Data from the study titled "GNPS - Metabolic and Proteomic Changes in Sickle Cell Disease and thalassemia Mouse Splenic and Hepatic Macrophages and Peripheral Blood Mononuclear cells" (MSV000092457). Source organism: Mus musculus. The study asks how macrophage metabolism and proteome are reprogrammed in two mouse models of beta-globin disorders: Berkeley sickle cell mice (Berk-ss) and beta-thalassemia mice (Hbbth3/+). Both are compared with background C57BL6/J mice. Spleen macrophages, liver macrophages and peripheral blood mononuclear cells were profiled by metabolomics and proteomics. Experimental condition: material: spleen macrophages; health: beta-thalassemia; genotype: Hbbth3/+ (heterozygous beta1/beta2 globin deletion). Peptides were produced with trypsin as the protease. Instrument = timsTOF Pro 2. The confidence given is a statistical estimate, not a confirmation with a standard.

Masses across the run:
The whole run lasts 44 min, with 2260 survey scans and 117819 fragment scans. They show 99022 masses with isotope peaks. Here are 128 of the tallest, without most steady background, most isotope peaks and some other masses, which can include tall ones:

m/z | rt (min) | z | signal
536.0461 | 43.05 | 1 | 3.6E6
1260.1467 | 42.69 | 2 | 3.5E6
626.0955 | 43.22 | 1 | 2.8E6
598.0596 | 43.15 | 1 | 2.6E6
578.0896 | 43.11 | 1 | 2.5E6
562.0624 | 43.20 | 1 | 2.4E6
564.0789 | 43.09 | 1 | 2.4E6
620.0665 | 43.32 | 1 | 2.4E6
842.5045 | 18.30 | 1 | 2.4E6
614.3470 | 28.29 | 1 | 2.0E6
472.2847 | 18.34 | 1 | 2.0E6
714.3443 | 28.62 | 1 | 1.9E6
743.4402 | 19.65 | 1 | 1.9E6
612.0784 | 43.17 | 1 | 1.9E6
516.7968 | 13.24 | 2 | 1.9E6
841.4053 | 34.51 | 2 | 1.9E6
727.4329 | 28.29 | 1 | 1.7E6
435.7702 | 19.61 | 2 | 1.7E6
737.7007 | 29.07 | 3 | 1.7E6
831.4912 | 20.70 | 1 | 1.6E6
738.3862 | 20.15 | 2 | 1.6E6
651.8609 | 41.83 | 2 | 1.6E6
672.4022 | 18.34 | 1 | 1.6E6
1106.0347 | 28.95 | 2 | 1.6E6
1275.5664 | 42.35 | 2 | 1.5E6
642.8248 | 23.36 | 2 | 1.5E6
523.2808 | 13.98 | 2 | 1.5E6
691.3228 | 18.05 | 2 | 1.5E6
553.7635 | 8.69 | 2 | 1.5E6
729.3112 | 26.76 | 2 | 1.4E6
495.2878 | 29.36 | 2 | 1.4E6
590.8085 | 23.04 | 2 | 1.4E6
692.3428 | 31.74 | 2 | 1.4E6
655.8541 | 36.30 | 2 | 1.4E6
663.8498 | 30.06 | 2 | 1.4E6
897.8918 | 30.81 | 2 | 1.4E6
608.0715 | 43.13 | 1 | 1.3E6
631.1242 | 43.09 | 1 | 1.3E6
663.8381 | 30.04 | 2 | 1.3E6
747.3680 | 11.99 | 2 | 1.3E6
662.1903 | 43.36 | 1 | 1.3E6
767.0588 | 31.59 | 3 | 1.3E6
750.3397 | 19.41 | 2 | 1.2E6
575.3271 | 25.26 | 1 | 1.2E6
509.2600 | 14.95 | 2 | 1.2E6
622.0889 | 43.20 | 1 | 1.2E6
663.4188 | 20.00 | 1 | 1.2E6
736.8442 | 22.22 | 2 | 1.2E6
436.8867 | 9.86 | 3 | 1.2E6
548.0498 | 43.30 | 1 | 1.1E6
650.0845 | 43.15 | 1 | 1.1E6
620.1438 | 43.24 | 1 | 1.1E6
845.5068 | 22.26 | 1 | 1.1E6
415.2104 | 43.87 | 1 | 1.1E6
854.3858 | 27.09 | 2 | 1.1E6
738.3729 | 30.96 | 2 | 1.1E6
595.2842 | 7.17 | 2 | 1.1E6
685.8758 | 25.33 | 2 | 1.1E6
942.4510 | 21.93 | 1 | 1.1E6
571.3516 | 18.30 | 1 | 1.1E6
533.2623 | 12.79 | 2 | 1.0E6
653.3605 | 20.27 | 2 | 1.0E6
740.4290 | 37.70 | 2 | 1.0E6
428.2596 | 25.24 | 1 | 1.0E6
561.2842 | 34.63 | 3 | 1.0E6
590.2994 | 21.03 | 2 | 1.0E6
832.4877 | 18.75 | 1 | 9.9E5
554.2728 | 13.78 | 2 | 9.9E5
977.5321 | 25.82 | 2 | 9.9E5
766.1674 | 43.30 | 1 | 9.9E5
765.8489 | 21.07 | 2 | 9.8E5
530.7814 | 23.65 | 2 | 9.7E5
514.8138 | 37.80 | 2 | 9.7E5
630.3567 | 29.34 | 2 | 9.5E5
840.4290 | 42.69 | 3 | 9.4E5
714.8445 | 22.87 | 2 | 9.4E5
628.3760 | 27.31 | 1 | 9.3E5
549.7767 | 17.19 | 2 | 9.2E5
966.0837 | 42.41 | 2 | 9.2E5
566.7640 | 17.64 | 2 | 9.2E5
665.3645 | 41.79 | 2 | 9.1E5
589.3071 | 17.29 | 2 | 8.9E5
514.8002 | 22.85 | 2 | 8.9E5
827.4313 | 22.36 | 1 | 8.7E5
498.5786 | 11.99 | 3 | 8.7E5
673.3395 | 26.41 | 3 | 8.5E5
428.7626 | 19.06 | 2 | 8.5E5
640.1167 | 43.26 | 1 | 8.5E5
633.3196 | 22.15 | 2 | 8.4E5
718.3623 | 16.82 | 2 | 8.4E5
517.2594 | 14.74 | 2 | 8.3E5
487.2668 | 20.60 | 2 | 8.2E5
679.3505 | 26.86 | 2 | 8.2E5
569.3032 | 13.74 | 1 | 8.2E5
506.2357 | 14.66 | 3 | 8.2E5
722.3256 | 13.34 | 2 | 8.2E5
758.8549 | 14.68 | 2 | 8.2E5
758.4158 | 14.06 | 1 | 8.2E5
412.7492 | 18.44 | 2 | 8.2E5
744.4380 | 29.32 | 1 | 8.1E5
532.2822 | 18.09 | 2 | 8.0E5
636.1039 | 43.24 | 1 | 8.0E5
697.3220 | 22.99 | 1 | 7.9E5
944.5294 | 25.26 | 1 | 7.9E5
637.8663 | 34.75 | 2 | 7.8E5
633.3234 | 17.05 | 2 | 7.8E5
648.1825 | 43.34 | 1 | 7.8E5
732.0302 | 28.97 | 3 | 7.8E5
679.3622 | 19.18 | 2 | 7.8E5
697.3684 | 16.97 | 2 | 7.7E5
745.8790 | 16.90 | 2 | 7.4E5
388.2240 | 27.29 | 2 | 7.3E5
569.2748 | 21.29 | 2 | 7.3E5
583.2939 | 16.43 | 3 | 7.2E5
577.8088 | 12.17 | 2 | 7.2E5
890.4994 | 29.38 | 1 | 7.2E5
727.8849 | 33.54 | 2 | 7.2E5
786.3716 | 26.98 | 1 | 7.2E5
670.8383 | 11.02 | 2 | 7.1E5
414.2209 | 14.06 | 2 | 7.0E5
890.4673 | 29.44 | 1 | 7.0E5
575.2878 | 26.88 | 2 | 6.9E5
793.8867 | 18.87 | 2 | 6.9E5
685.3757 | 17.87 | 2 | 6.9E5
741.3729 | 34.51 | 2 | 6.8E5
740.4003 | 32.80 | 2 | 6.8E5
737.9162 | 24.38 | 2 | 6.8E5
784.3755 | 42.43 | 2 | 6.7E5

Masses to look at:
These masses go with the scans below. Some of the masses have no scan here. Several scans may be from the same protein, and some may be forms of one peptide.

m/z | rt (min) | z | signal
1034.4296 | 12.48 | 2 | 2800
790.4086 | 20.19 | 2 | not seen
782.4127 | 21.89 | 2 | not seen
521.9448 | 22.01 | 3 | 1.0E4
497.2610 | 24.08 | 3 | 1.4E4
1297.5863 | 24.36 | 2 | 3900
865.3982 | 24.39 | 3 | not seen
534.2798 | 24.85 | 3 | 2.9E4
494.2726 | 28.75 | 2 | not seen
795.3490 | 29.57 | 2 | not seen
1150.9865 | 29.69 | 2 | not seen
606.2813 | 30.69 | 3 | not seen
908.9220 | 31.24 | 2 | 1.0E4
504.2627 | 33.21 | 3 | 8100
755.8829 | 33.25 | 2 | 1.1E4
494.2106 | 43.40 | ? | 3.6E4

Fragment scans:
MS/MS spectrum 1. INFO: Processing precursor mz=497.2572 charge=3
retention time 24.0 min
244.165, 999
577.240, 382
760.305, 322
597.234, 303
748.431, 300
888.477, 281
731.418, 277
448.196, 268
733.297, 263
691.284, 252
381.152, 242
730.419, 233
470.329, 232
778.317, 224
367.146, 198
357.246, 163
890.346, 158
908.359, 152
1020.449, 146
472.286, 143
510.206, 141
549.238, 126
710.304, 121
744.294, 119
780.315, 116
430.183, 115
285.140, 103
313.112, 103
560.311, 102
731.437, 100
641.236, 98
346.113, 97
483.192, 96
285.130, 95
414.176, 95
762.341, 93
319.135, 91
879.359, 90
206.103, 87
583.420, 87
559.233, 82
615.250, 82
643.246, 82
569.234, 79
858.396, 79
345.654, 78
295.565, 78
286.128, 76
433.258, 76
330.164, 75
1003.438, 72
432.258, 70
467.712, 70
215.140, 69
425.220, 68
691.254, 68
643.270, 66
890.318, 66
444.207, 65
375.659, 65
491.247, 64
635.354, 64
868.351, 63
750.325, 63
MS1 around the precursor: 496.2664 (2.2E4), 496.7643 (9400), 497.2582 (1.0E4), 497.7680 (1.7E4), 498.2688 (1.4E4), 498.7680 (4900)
Marked peaks:
244.165: y2+
357.246: y3+
470.329: y4+
583.420: y5+
448.196: b3+
577.240: b4+
691.284: b5+
778.317: b6+
1020.449: b8+
430.183: b3-H2O+
559.233: b4-H2O+
760.305: b6-H2O+
381.152: b6-NH3++
890.318: b7-NH3+
750.325: a6+
330.164: internal-SEL
414.176: internal-FHE
444.207: internal-NSEL
Peptide call: YFHENSELLIPK
Est. probability: 99%

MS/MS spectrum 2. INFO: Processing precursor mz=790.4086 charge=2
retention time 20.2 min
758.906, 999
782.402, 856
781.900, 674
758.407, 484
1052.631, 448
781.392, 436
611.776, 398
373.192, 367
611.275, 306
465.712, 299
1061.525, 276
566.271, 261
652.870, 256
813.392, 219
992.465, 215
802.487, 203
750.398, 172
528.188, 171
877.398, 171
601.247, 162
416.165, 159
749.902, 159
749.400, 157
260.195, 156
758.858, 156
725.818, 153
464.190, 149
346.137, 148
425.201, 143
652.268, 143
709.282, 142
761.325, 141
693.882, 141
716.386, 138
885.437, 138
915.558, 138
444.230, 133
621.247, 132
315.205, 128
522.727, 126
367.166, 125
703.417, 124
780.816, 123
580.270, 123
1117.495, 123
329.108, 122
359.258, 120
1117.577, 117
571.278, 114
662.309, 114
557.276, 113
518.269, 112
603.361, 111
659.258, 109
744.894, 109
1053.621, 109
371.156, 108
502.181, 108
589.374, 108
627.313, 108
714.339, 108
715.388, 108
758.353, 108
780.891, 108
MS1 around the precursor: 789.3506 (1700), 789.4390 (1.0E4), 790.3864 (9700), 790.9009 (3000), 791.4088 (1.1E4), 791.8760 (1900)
Marked peaks:
260.195: y2+
703.417: y6+
802.487: y7+
915.558: y8+
1052.631: y9+
528.188: b5+
877.398: b8+
1061.525: b10+
611.275: b11++
464.190: b5-CH4SO+
601.247: b6-CH4SO+
465.712: b9-H2O++
758.407: prec-CH4SO++
781.392: prec-H2O++
781.900: prec-NH3++
373.192: internal-LC(+57.02)V
444.230: internal-VALC(+57.02)
611.776: b11++ iso1
782.402: prec-NH3++ iso1
Peptide call: EM(+15.99)GGHHIVALC(+57.02)VLK
Est. probability: 99%

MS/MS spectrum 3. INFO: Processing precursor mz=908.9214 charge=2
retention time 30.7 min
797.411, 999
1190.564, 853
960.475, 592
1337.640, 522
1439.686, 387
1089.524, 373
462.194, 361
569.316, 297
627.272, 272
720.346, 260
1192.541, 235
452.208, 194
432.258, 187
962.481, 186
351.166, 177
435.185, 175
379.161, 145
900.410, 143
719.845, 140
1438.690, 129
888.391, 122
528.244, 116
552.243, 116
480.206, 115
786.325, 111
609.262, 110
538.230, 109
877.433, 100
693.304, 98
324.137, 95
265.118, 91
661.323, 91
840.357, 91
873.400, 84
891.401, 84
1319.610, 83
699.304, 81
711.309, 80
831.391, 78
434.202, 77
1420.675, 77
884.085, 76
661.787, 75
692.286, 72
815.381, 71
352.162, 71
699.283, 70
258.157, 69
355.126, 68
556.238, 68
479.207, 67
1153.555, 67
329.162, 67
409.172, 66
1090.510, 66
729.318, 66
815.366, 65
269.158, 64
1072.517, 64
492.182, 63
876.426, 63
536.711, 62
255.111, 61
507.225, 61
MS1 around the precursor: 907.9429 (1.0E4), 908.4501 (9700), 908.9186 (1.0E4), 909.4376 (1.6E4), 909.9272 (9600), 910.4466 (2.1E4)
Marked peaks:
432.258: y3+
569.316: y4+
797.411: y6+
960.475: y7+
1089.524: y8+
1190.564: y9+
1337.640: y10+
1438.690: y11+
719.845: y11++
873.400: y14++
379.161: b4+
480.206: b5+
627.272: b6+
693.304: b12++
786.325: b13++
1319.610: y10-H2O+
1420.675: y11-H2O+
462.194: b5-H2O+
609.262: b6-H2O+
351.166: a4+
900.410: prec-NH3++
265.118: internal-YT
409.172: internal-SGYT
Peptide call: ASGYTFTEYPMHWVK
Est. probability: 99%

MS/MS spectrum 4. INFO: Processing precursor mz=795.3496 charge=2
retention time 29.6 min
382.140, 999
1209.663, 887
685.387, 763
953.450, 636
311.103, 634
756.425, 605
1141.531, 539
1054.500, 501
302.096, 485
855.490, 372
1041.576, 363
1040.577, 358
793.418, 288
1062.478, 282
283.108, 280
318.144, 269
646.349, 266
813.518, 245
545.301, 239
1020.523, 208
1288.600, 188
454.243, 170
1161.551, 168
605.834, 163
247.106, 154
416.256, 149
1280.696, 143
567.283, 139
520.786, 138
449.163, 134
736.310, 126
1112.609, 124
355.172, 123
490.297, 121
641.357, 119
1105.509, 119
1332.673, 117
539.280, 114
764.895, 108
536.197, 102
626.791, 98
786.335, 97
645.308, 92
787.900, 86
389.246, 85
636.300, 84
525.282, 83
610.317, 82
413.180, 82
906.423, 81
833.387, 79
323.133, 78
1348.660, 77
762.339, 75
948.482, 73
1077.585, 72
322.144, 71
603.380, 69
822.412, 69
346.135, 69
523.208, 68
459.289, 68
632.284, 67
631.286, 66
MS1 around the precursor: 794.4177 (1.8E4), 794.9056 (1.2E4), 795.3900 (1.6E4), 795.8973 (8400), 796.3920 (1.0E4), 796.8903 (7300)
Marked peaks:
416.256: y3+
545.301: y4+
646.349: y5+
793.418: y6+
953.450: y7+
1054.500: y8+
1141.531: y9+
1288.600: y10+
302.096: b3+
449.163: b4+
536.197: b5+
636.300: y10-NH3++
786.335: prec-H2O++
Peptide call: DGEFSTC(+57.02)FTELQR
Est. probability: 99%
Probable co-eluting peptide: M(+15.99)YAPAWVAPEALQK (2+, m/z 795.91): b2+ 311.103, b3+ 382.140, y4+ 459.289, y6+ 685.387, b6+ 736.310, y7+ 756.425, y8+ 855.490, y9+ 1041.576, y10+ 1112.609, y11+ 1209.663, y12+ 1280.696

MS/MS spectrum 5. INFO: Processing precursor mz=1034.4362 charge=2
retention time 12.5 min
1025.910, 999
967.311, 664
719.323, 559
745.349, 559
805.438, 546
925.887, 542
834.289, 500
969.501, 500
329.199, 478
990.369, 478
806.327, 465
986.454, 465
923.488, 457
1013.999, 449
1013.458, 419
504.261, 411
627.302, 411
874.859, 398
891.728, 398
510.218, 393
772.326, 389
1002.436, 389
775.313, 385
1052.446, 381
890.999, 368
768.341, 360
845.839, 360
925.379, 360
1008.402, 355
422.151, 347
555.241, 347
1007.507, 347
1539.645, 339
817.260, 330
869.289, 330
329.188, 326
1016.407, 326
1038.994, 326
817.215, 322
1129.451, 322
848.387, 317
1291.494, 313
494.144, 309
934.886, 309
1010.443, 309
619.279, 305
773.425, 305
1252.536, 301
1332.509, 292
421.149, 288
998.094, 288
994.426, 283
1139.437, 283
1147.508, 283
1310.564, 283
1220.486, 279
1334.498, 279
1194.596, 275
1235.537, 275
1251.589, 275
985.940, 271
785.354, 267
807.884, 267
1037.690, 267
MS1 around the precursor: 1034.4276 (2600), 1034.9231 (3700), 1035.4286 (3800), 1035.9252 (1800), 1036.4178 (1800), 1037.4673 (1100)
Marked peaks:
329.188: y3+
719.323: y7+
848.387: y8+
1147.508: y11+
925.379: y18++
834.289: b8+
1220.486: b12+
990.369: y19-NH3++
817.260: b8-NH3+
1016.407: b10-H2O+
1332.509: b13-NH3+
1025.910: prec-NH3++
925.887: y18++ iso1
Peptide call: AM(+15.99)AEEDNGSIGEETDSSPGR
Est. probability: 90%

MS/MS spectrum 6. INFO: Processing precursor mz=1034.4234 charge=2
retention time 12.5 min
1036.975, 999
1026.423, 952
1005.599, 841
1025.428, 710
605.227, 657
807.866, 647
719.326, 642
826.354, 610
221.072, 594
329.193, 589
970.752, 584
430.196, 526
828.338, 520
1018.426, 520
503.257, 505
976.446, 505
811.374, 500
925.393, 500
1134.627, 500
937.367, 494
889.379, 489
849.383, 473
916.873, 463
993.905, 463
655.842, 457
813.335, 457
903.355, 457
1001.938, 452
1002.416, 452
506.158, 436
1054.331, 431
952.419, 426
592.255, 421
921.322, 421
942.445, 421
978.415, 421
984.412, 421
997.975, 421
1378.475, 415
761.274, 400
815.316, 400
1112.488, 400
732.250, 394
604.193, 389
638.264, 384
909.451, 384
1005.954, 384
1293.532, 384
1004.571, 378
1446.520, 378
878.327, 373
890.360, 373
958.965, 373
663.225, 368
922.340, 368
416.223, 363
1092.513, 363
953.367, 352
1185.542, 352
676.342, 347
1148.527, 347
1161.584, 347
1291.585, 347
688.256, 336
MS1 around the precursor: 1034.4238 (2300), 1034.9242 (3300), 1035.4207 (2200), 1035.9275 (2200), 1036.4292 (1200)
Same precursor as scan 5 and at about the same time. The peaks in common include scan 5's y3+, y7+ and y18++.
Marked peaks:
329.193: y3+
416.223: y4+
503.257: y5+
719.326: y7+
1291.585: y13+
925.393: y18++
663.225: b6+
921.322: b9+
916.873: y18-NH3++
1002.416: prec-CH4SO++
1025.428: prec-H2O++
Peptide call: AM(+15.99)AEEDNGSIGEETDSSPGR
Est. probability: 90%

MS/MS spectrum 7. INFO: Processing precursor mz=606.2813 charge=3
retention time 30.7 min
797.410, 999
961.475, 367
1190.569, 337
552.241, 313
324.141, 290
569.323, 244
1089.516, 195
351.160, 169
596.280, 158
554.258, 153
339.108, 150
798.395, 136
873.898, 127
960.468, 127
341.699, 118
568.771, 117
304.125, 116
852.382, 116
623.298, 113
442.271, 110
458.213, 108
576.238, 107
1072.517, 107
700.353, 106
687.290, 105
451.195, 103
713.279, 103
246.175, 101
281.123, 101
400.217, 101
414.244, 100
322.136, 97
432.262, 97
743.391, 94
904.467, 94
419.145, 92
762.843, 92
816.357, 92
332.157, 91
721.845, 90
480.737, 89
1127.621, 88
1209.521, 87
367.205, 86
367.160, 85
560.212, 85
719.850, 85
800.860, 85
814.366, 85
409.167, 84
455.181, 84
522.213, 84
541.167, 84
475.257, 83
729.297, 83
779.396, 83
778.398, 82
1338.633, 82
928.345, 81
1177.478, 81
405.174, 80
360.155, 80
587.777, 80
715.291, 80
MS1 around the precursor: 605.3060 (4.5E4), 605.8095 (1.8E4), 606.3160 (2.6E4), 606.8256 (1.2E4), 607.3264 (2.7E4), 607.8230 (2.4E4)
Same neutral mass as scan 3, in a different charge state and at about the same time. The peaks in common include scan 3's y3+, y4+, y6+, y7+, y8+, y9+ and y11++.
Marked peaks:
432.262: y3+
569.323: y4+
700.353: y5+
797.410: y6+
960.468: y7+
480.737: y7++
1089.516: y8+
1190.569: y9+
719.850: y11++
409.167: internal-SGYT
455.181: internal-MHW
552.241: internal-PMHW
Peptide call: ASGYTFTEYPMHWVK
Est. probability: 99%

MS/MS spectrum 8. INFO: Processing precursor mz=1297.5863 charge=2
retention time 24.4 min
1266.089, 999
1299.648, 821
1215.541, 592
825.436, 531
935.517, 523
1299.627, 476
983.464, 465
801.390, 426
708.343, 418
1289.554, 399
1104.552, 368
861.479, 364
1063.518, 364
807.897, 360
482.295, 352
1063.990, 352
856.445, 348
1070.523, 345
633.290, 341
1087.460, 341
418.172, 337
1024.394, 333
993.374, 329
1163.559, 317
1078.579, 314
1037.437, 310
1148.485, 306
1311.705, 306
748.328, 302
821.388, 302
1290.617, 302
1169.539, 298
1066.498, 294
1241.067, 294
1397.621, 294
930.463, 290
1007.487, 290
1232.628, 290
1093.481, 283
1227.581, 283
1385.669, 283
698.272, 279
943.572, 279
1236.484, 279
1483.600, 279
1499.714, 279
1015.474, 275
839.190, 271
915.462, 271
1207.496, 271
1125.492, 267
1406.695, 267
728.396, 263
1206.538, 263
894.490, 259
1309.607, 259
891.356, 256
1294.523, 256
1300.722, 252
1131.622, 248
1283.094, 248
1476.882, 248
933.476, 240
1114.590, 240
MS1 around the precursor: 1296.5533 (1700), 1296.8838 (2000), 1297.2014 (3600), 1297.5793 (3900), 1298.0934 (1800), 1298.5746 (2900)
Marked peaks:
728.396: y6+
856.445: y7+
633.290: b5+
748.328: b6+
1024.394: b8+
1037.437: b17-H2O++
1215.541: b20-H2O++
Peptide call: DM(+15.99)EKLDEM(+15.99)EFNPVQQPQLNEK
Est. probability: 85%

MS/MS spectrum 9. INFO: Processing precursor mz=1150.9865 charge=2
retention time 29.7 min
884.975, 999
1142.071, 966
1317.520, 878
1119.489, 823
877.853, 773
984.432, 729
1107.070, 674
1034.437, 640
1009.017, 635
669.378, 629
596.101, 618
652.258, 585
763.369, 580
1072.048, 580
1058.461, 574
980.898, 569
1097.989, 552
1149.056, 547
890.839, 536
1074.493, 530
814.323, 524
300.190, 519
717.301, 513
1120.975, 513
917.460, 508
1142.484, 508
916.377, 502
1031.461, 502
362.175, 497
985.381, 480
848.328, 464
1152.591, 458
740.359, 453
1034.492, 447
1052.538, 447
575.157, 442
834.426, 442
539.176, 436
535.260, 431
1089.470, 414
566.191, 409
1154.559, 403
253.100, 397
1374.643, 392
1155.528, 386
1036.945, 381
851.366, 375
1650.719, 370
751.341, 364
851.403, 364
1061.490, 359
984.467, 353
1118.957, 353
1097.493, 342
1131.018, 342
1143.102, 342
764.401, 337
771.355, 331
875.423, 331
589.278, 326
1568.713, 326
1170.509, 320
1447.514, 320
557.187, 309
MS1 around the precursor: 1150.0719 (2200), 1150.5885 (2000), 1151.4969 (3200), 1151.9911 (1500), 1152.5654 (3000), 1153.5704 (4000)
Marked peaks:
984.467: y8+
1650.719: y14+
984.432: y17++
814.323: b6+
1317.520: b11+
1142.484: prec-NH3++
Peptide call: WM(+15.99)GM(+15.99)IYTDTGEPTYAEEFK
Est. probability: 90%

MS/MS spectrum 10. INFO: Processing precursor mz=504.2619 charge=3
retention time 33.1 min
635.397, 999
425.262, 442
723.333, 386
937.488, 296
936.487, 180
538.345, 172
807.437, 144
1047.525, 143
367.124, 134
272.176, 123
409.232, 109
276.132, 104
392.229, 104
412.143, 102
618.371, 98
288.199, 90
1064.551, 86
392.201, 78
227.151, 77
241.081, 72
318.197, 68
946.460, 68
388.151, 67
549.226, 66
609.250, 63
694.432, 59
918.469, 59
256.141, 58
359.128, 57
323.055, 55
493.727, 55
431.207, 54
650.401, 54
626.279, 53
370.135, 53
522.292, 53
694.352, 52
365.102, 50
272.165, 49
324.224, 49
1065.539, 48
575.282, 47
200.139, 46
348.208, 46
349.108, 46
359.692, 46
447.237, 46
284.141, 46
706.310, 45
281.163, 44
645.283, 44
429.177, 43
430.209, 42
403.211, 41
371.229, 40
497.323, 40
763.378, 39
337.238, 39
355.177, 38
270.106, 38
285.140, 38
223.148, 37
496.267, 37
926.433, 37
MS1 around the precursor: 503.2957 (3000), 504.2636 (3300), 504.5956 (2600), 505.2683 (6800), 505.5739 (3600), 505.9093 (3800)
Marked peaks:
288.199: y2+
425.262: y3+
538.345: y4+
635.397: y5+
318.197: y5++
807.437: y7+
936.487: y8+
1064.551: y9+
447.237: b3+
618.371: y5-NH3+
918.469: y8-H2O+
1047.525: y9-NH3+
272.176: a2+
270.106: internal-GDP
276.132: internal-FQ
Peptide call: WLFQEGDPIHLR
Est. probability: 99%

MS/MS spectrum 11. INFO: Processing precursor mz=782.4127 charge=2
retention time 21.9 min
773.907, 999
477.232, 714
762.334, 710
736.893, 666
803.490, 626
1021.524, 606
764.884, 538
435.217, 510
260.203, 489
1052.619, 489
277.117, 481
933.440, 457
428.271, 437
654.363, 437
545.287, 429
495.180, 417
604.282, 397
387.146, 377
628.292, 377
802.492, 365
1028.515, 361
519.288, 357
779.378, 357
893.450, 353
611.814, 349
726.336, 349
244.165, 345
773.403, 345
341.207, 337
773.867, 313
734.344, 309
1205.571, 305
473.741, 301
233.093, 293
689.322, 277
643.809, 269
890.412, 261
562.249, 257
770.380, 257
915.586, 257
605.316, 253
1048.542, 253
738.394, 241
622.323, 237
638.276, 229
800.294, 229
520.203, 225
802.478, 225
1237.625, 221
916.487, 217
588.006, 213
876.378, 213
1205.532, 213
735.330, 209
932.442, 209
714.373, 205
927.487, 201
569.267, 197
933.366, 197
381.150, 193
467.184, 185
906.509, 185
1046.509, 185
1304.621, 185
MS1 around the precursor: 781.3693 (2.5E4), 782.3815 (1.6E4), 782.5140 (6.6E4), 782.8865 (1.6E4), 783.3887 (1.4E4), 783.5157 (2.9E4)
Marked peaks:
519.288: y4+
802.492: y7+
915.586: y8+
1052.619: y9+
762.334: b7+
932.442: b9+
1205.571: b11+
1304.621: b12+
643.809: b12-H2O++
233.093: a2+
734.344: a7+
773.403: prec-H2O++
773.907: prec-NH3++
Peptide call: EMGGHHIVALC(+57.02)VLK
Est. probability: 99%

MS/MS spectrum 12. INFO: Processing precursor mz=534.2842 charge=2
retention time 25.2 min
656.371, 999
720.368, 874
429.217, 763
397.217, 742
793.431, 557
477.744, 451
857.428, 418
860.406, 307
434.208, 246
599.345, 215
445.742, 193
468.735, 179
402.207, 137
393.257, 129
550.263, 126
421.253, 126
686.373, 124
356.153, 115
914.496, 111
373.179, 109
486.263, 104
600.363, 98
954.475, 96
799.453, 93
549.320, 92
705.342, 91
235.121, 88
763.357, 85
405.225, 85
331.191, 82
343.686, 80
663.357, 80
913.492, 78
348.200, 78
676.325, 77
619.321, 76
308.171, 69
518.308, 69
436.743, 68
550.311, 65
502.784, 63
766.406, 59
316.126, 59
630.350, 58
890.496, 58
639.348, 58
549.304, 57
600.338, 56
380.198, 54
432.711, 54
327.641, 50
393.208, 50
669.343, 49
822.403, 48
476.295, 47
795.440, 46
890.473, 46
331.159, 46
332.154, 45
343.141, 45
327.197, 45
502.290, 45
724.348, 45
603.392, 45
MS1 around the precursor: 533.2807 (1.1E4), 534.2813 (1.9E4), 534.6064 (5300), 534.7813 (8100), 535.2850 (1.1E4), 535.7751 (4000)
Marked peaks:
550.263: y4+
720.368: y6+
857.428: y7+
429.217: y7++
954.475: y8+
477.744: y8++
348.200: b3+
405.225: b4+
518.308: b5+
373.179: y3-CH4SO+
486.263: y4-CH4SO+
599.345: y5-CH4SO+
656.371: y6-CH4SO+
793.431: y7-CH4SO+
397.217: y7-CH4SO++
445.742: y8-CH4SO++
468.735: y8-H2O++
502.290: prec-CH4SO++
308.171: internal-HGL
421.253: internal-HGLI
Peptide call: IPHGLIM(+15.99)DR
Est. probability: 99%

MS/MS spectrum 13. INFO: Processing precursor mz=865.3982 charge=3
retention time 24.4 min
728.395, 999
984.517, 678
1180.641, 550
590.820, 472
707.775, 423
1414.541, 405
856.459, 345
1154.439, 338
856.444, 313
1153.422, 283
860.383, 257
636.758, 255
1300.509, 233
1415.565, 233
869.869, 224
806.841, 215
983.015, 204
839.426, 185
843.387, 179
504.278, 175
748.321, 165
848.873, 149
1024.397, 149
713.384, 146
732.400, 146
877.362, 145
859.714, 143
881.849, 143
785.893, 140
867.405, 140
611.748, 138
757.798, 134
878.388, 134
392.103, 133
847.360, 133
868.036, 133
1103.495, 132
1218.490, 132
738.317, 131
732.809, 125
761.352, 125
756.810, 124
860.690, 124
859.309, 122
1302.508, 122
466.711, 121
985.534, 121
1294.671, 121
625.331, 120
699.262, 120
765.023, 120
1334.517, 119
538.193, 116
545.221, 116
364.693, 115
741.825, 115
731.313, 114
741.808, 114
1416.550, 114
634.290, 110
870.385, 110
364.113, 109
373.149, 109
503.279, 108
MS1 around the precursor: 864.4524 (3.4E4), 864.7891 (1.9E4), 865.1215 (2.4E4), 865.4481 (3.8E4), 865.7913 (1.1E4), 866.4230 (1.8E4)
The same neutral mass as scan 8, at another charge and at about the same time. The peaks in common include that scan's b6+, b8+, y6+ and y7+.
Marked peaks:
503.279: y4+
728.395: y6+
364.693: y6++
856.459: y7+
984.517: y8+
1180.641: y10+
590.820: y10++
1294.671: y11+
785.893: y13++
748.321: b6+
877.362: b7+
1024.397: b8+
1153.422: b9+
1300.509: b10+
1414.541: b11+
707.775: b11++
869.869: b14++
839.426: y7-NH3+
699.262: b11-NH3++
364.113: a3+
859.714: prec-NH3+++
538.193: internal-M(+15.99)EFN
Peptide call: DM(+15.99)EKLDEM(+15.99)EFNPVQQPQLNEK
Est. probability: 99%

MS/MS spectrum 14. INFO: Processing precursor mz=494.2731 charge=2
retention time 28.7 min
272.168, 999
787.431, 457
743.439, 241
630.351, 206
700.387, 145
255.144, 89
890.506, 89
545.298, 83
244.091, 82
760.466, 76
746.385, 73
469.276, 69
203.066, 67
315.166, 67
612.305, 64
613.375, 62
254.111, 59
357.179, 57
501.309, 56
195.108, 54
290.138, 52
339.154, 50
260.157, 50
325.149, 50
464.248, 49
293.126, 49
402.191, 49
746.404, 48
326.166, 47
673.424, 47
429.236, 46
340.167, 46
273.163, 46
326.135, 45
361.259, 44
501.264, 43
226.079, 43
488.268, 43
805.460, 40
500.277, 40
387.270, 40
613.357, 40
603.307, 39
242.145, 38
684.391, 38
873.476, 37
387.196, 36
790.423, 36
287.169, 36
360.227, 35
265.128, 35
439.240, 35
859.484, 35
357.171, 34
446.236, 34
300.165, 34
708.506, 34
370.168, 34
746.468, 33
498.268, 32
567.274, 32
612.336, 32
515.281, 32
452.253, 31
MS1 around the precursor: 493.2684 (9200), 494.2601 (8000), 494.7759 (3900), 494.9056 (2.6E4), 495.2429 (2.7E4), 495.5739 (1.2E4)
Marked peaks:
272.168: y2+
387.196: y3+
500.277: y4+
613.375: y5+
700.387: y6+
787.431: y7+
488.268: b5+
255.144: y2-NH3+
370.168: y3-NH3+
357.179: b4-H2O+
260.157: a3+
326.166: internal-LDP
Peptide call: SLSSLLDPR
Est. probability: 99%

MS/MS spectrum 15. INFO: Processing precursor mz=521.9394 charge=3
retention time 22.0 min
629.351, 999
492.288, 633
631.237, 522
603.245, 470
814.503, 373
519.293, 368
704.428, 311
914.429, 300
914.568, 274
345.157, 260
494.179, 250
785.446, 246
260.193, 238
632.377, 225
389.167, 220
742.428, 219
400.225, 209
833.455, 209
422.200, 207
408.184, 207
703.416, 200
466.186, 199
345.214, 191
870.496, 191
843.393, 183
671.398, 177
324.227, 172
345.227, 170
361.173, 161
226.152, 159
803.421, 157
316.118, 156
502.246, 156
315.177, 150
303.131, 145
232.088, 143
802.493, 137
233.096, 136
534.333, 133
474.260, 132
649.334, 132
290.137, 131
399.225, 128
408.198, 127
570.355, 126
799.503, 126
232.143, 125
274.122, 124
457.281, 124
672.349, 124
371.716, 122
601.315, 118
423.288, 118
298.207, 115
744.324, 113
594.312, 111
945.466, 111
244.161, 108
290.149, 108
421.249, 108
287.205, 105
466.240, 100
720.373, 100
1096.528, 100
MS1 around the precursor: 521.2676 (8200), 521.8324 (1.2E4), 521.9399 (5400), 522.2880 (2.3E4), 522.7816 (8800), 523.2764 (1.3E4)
Relative to scan 2, the neutral mass is about 16.01 Da lighter. Shared peaks include that scan's y2+, y6+ and y7+.
Marked peaks:
260.193: y2+
519.293: y4+
632.377: y5+
703.416: y6+
802.493: y7+
785.446: y7-NH3+
494.179: b5-H2O+
631.237: b6-H2O+
316.118: b6-H2O++
744.324: b7-H2O+
843.393: b8-H2O+
422.200: b8-H2O++
914.429: b9-H2O+
233.096: a2+
345.157: internal-ALC(+57.02)
389.167: internal-GGHH
Peptide call: EMGGHHIVALC(+57.02)VLK
Est. probability: 90%
Probable co-eluting peptide: KPLIVFTPK (2+, m/z 521.83): b2+ 226.152, y3+ 345.214, y6+ 704.428, b7+ 799.503, y8+ 914.568

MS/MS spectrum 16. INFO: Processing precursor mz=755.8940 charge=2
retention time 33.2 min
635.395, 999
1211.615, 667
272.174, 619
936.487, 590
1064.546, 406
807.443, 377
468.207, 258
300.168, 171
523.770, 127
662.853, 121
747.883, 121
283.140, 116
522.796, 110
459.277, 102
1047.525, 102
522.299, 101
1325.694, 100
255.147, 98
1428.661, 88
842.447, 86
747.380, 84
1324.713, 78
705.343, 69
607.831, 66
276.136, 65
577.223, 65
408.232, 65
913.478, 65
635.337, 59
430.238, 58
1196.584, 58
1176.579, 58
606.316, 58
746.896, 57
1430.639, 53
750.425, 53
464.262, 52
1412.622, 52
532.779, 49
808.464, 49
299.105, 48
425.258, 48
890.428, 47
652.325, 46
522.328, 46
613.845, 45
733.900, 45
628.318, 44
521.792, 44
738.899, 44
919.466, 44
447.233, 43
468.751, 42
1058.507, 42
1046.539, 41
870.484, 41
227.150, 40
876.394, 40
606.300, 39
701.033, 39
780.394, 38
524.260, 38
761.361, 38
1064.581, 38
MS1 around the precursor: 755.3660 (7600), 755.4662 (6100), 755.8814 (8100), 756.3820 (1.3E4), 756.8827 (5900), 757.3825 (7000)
The same neutral mass as scan 10, at another charge and at about the same time. The peaks in common include scan 10's b3+, y3+, y5+, y7+, y8+ and y9+.
Marked peaks:
425.258: y3+
635.395: y5+
750.425: y6+
807.443: y7+
936.487: y8+
468.751: y8++
1064.546: y9+
532.779: y9++
1211.615: y10+
606.316: y10++
1324.713: y11+
662.853: y11++
300.168: b2+
447.233: b3+
761.361: b6+
876.394: b7+
408.232: y3-NH3+
919.466: y8-NH3+
1046.539: y9-H2O+
1047.525: y9-NH3+
523.770: y9-H2O++
524.260: y9-NH3++
272.174: a2+
746.896: prec-H2O++
747.380: prec-NH3++
276.136: internal-FQ
747.883: prec-NH3++ iso1
Peptide call: WLFQEGDPIHLR
Est. probability: 99%

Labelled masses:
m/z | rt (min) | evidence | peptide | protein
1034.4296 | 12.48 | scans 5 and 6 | AM(+15.99)AEEDNGSIGEETDSSPGR | Stim1
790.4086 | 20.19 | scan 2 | EM(+15.99)GGHHIVALC(+57.02)VLK | Hprt1
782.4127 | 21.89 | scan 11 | EMGGHHIVALC(+57.02)VLK | Hprt1
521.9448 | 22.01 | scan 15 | EMGGHHIVALC(+57.02)VLK | Hprt1
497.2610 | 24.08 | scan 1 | YFHENSELLIPK | Fcgr4
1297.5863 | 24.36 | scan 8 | DM(+15.99)EKLDEM(+15.99)EFNPVQQPQLNEK | Wbp11
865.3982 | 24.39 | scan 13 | DM(+15.99)EKLDEM(+15.99)EFNPVQQPQLNEK | Wbp11
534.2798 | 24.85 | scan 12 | IPHGLIM(+15.99)DR | Hprt1
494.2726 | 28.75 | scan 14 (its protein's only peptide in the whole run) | SLSSLLDPR | Tmem71 (rests on one peptide)
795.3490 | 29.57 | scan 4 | DGEFSTC(+57.02)FTELQR | Oas1a
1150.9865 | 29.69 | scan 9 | WM(+15.99)GM(+15.99)IYTDTGEPTYAEEFK | Ighv9-1
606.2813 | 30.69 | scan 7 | ASGYTFTEYPMHWVK | Ighv9-1
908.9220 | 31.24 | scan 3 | ASGYTFTEYPMHWVK | Ighv9-1
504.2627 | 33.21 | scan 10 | WLFQEGDPIHLR | Fcgr4
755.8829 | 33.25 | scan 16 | WLFQEGDPIHLR | Fcgr4
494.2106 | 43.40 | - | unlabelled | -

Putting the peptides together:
- Scans 1, 10 and 16: 2 peptides of Low affinity immunoglobulin gamma Fc region receptor III-A (Fcgr4, A0A0B4J1G0). These scans cover residues 115-126 and 149-160 of its 249 residues.
- Scans 2, 11, 12 and 15: 2 peptides of Hypoxanthine-guanine phosphoribosyltransferase (Hprt1, P00493). These scans cover residues 37-45 and 56-69 of its 218 residues.
- Scans 3, 7 and 9: 2 peptides of Immunoglobulin heavy variable 9-1 (Ighv9-1, A0A0B4J1P3). These scans cover residues 43-57 and 66-84 of its 117 residues.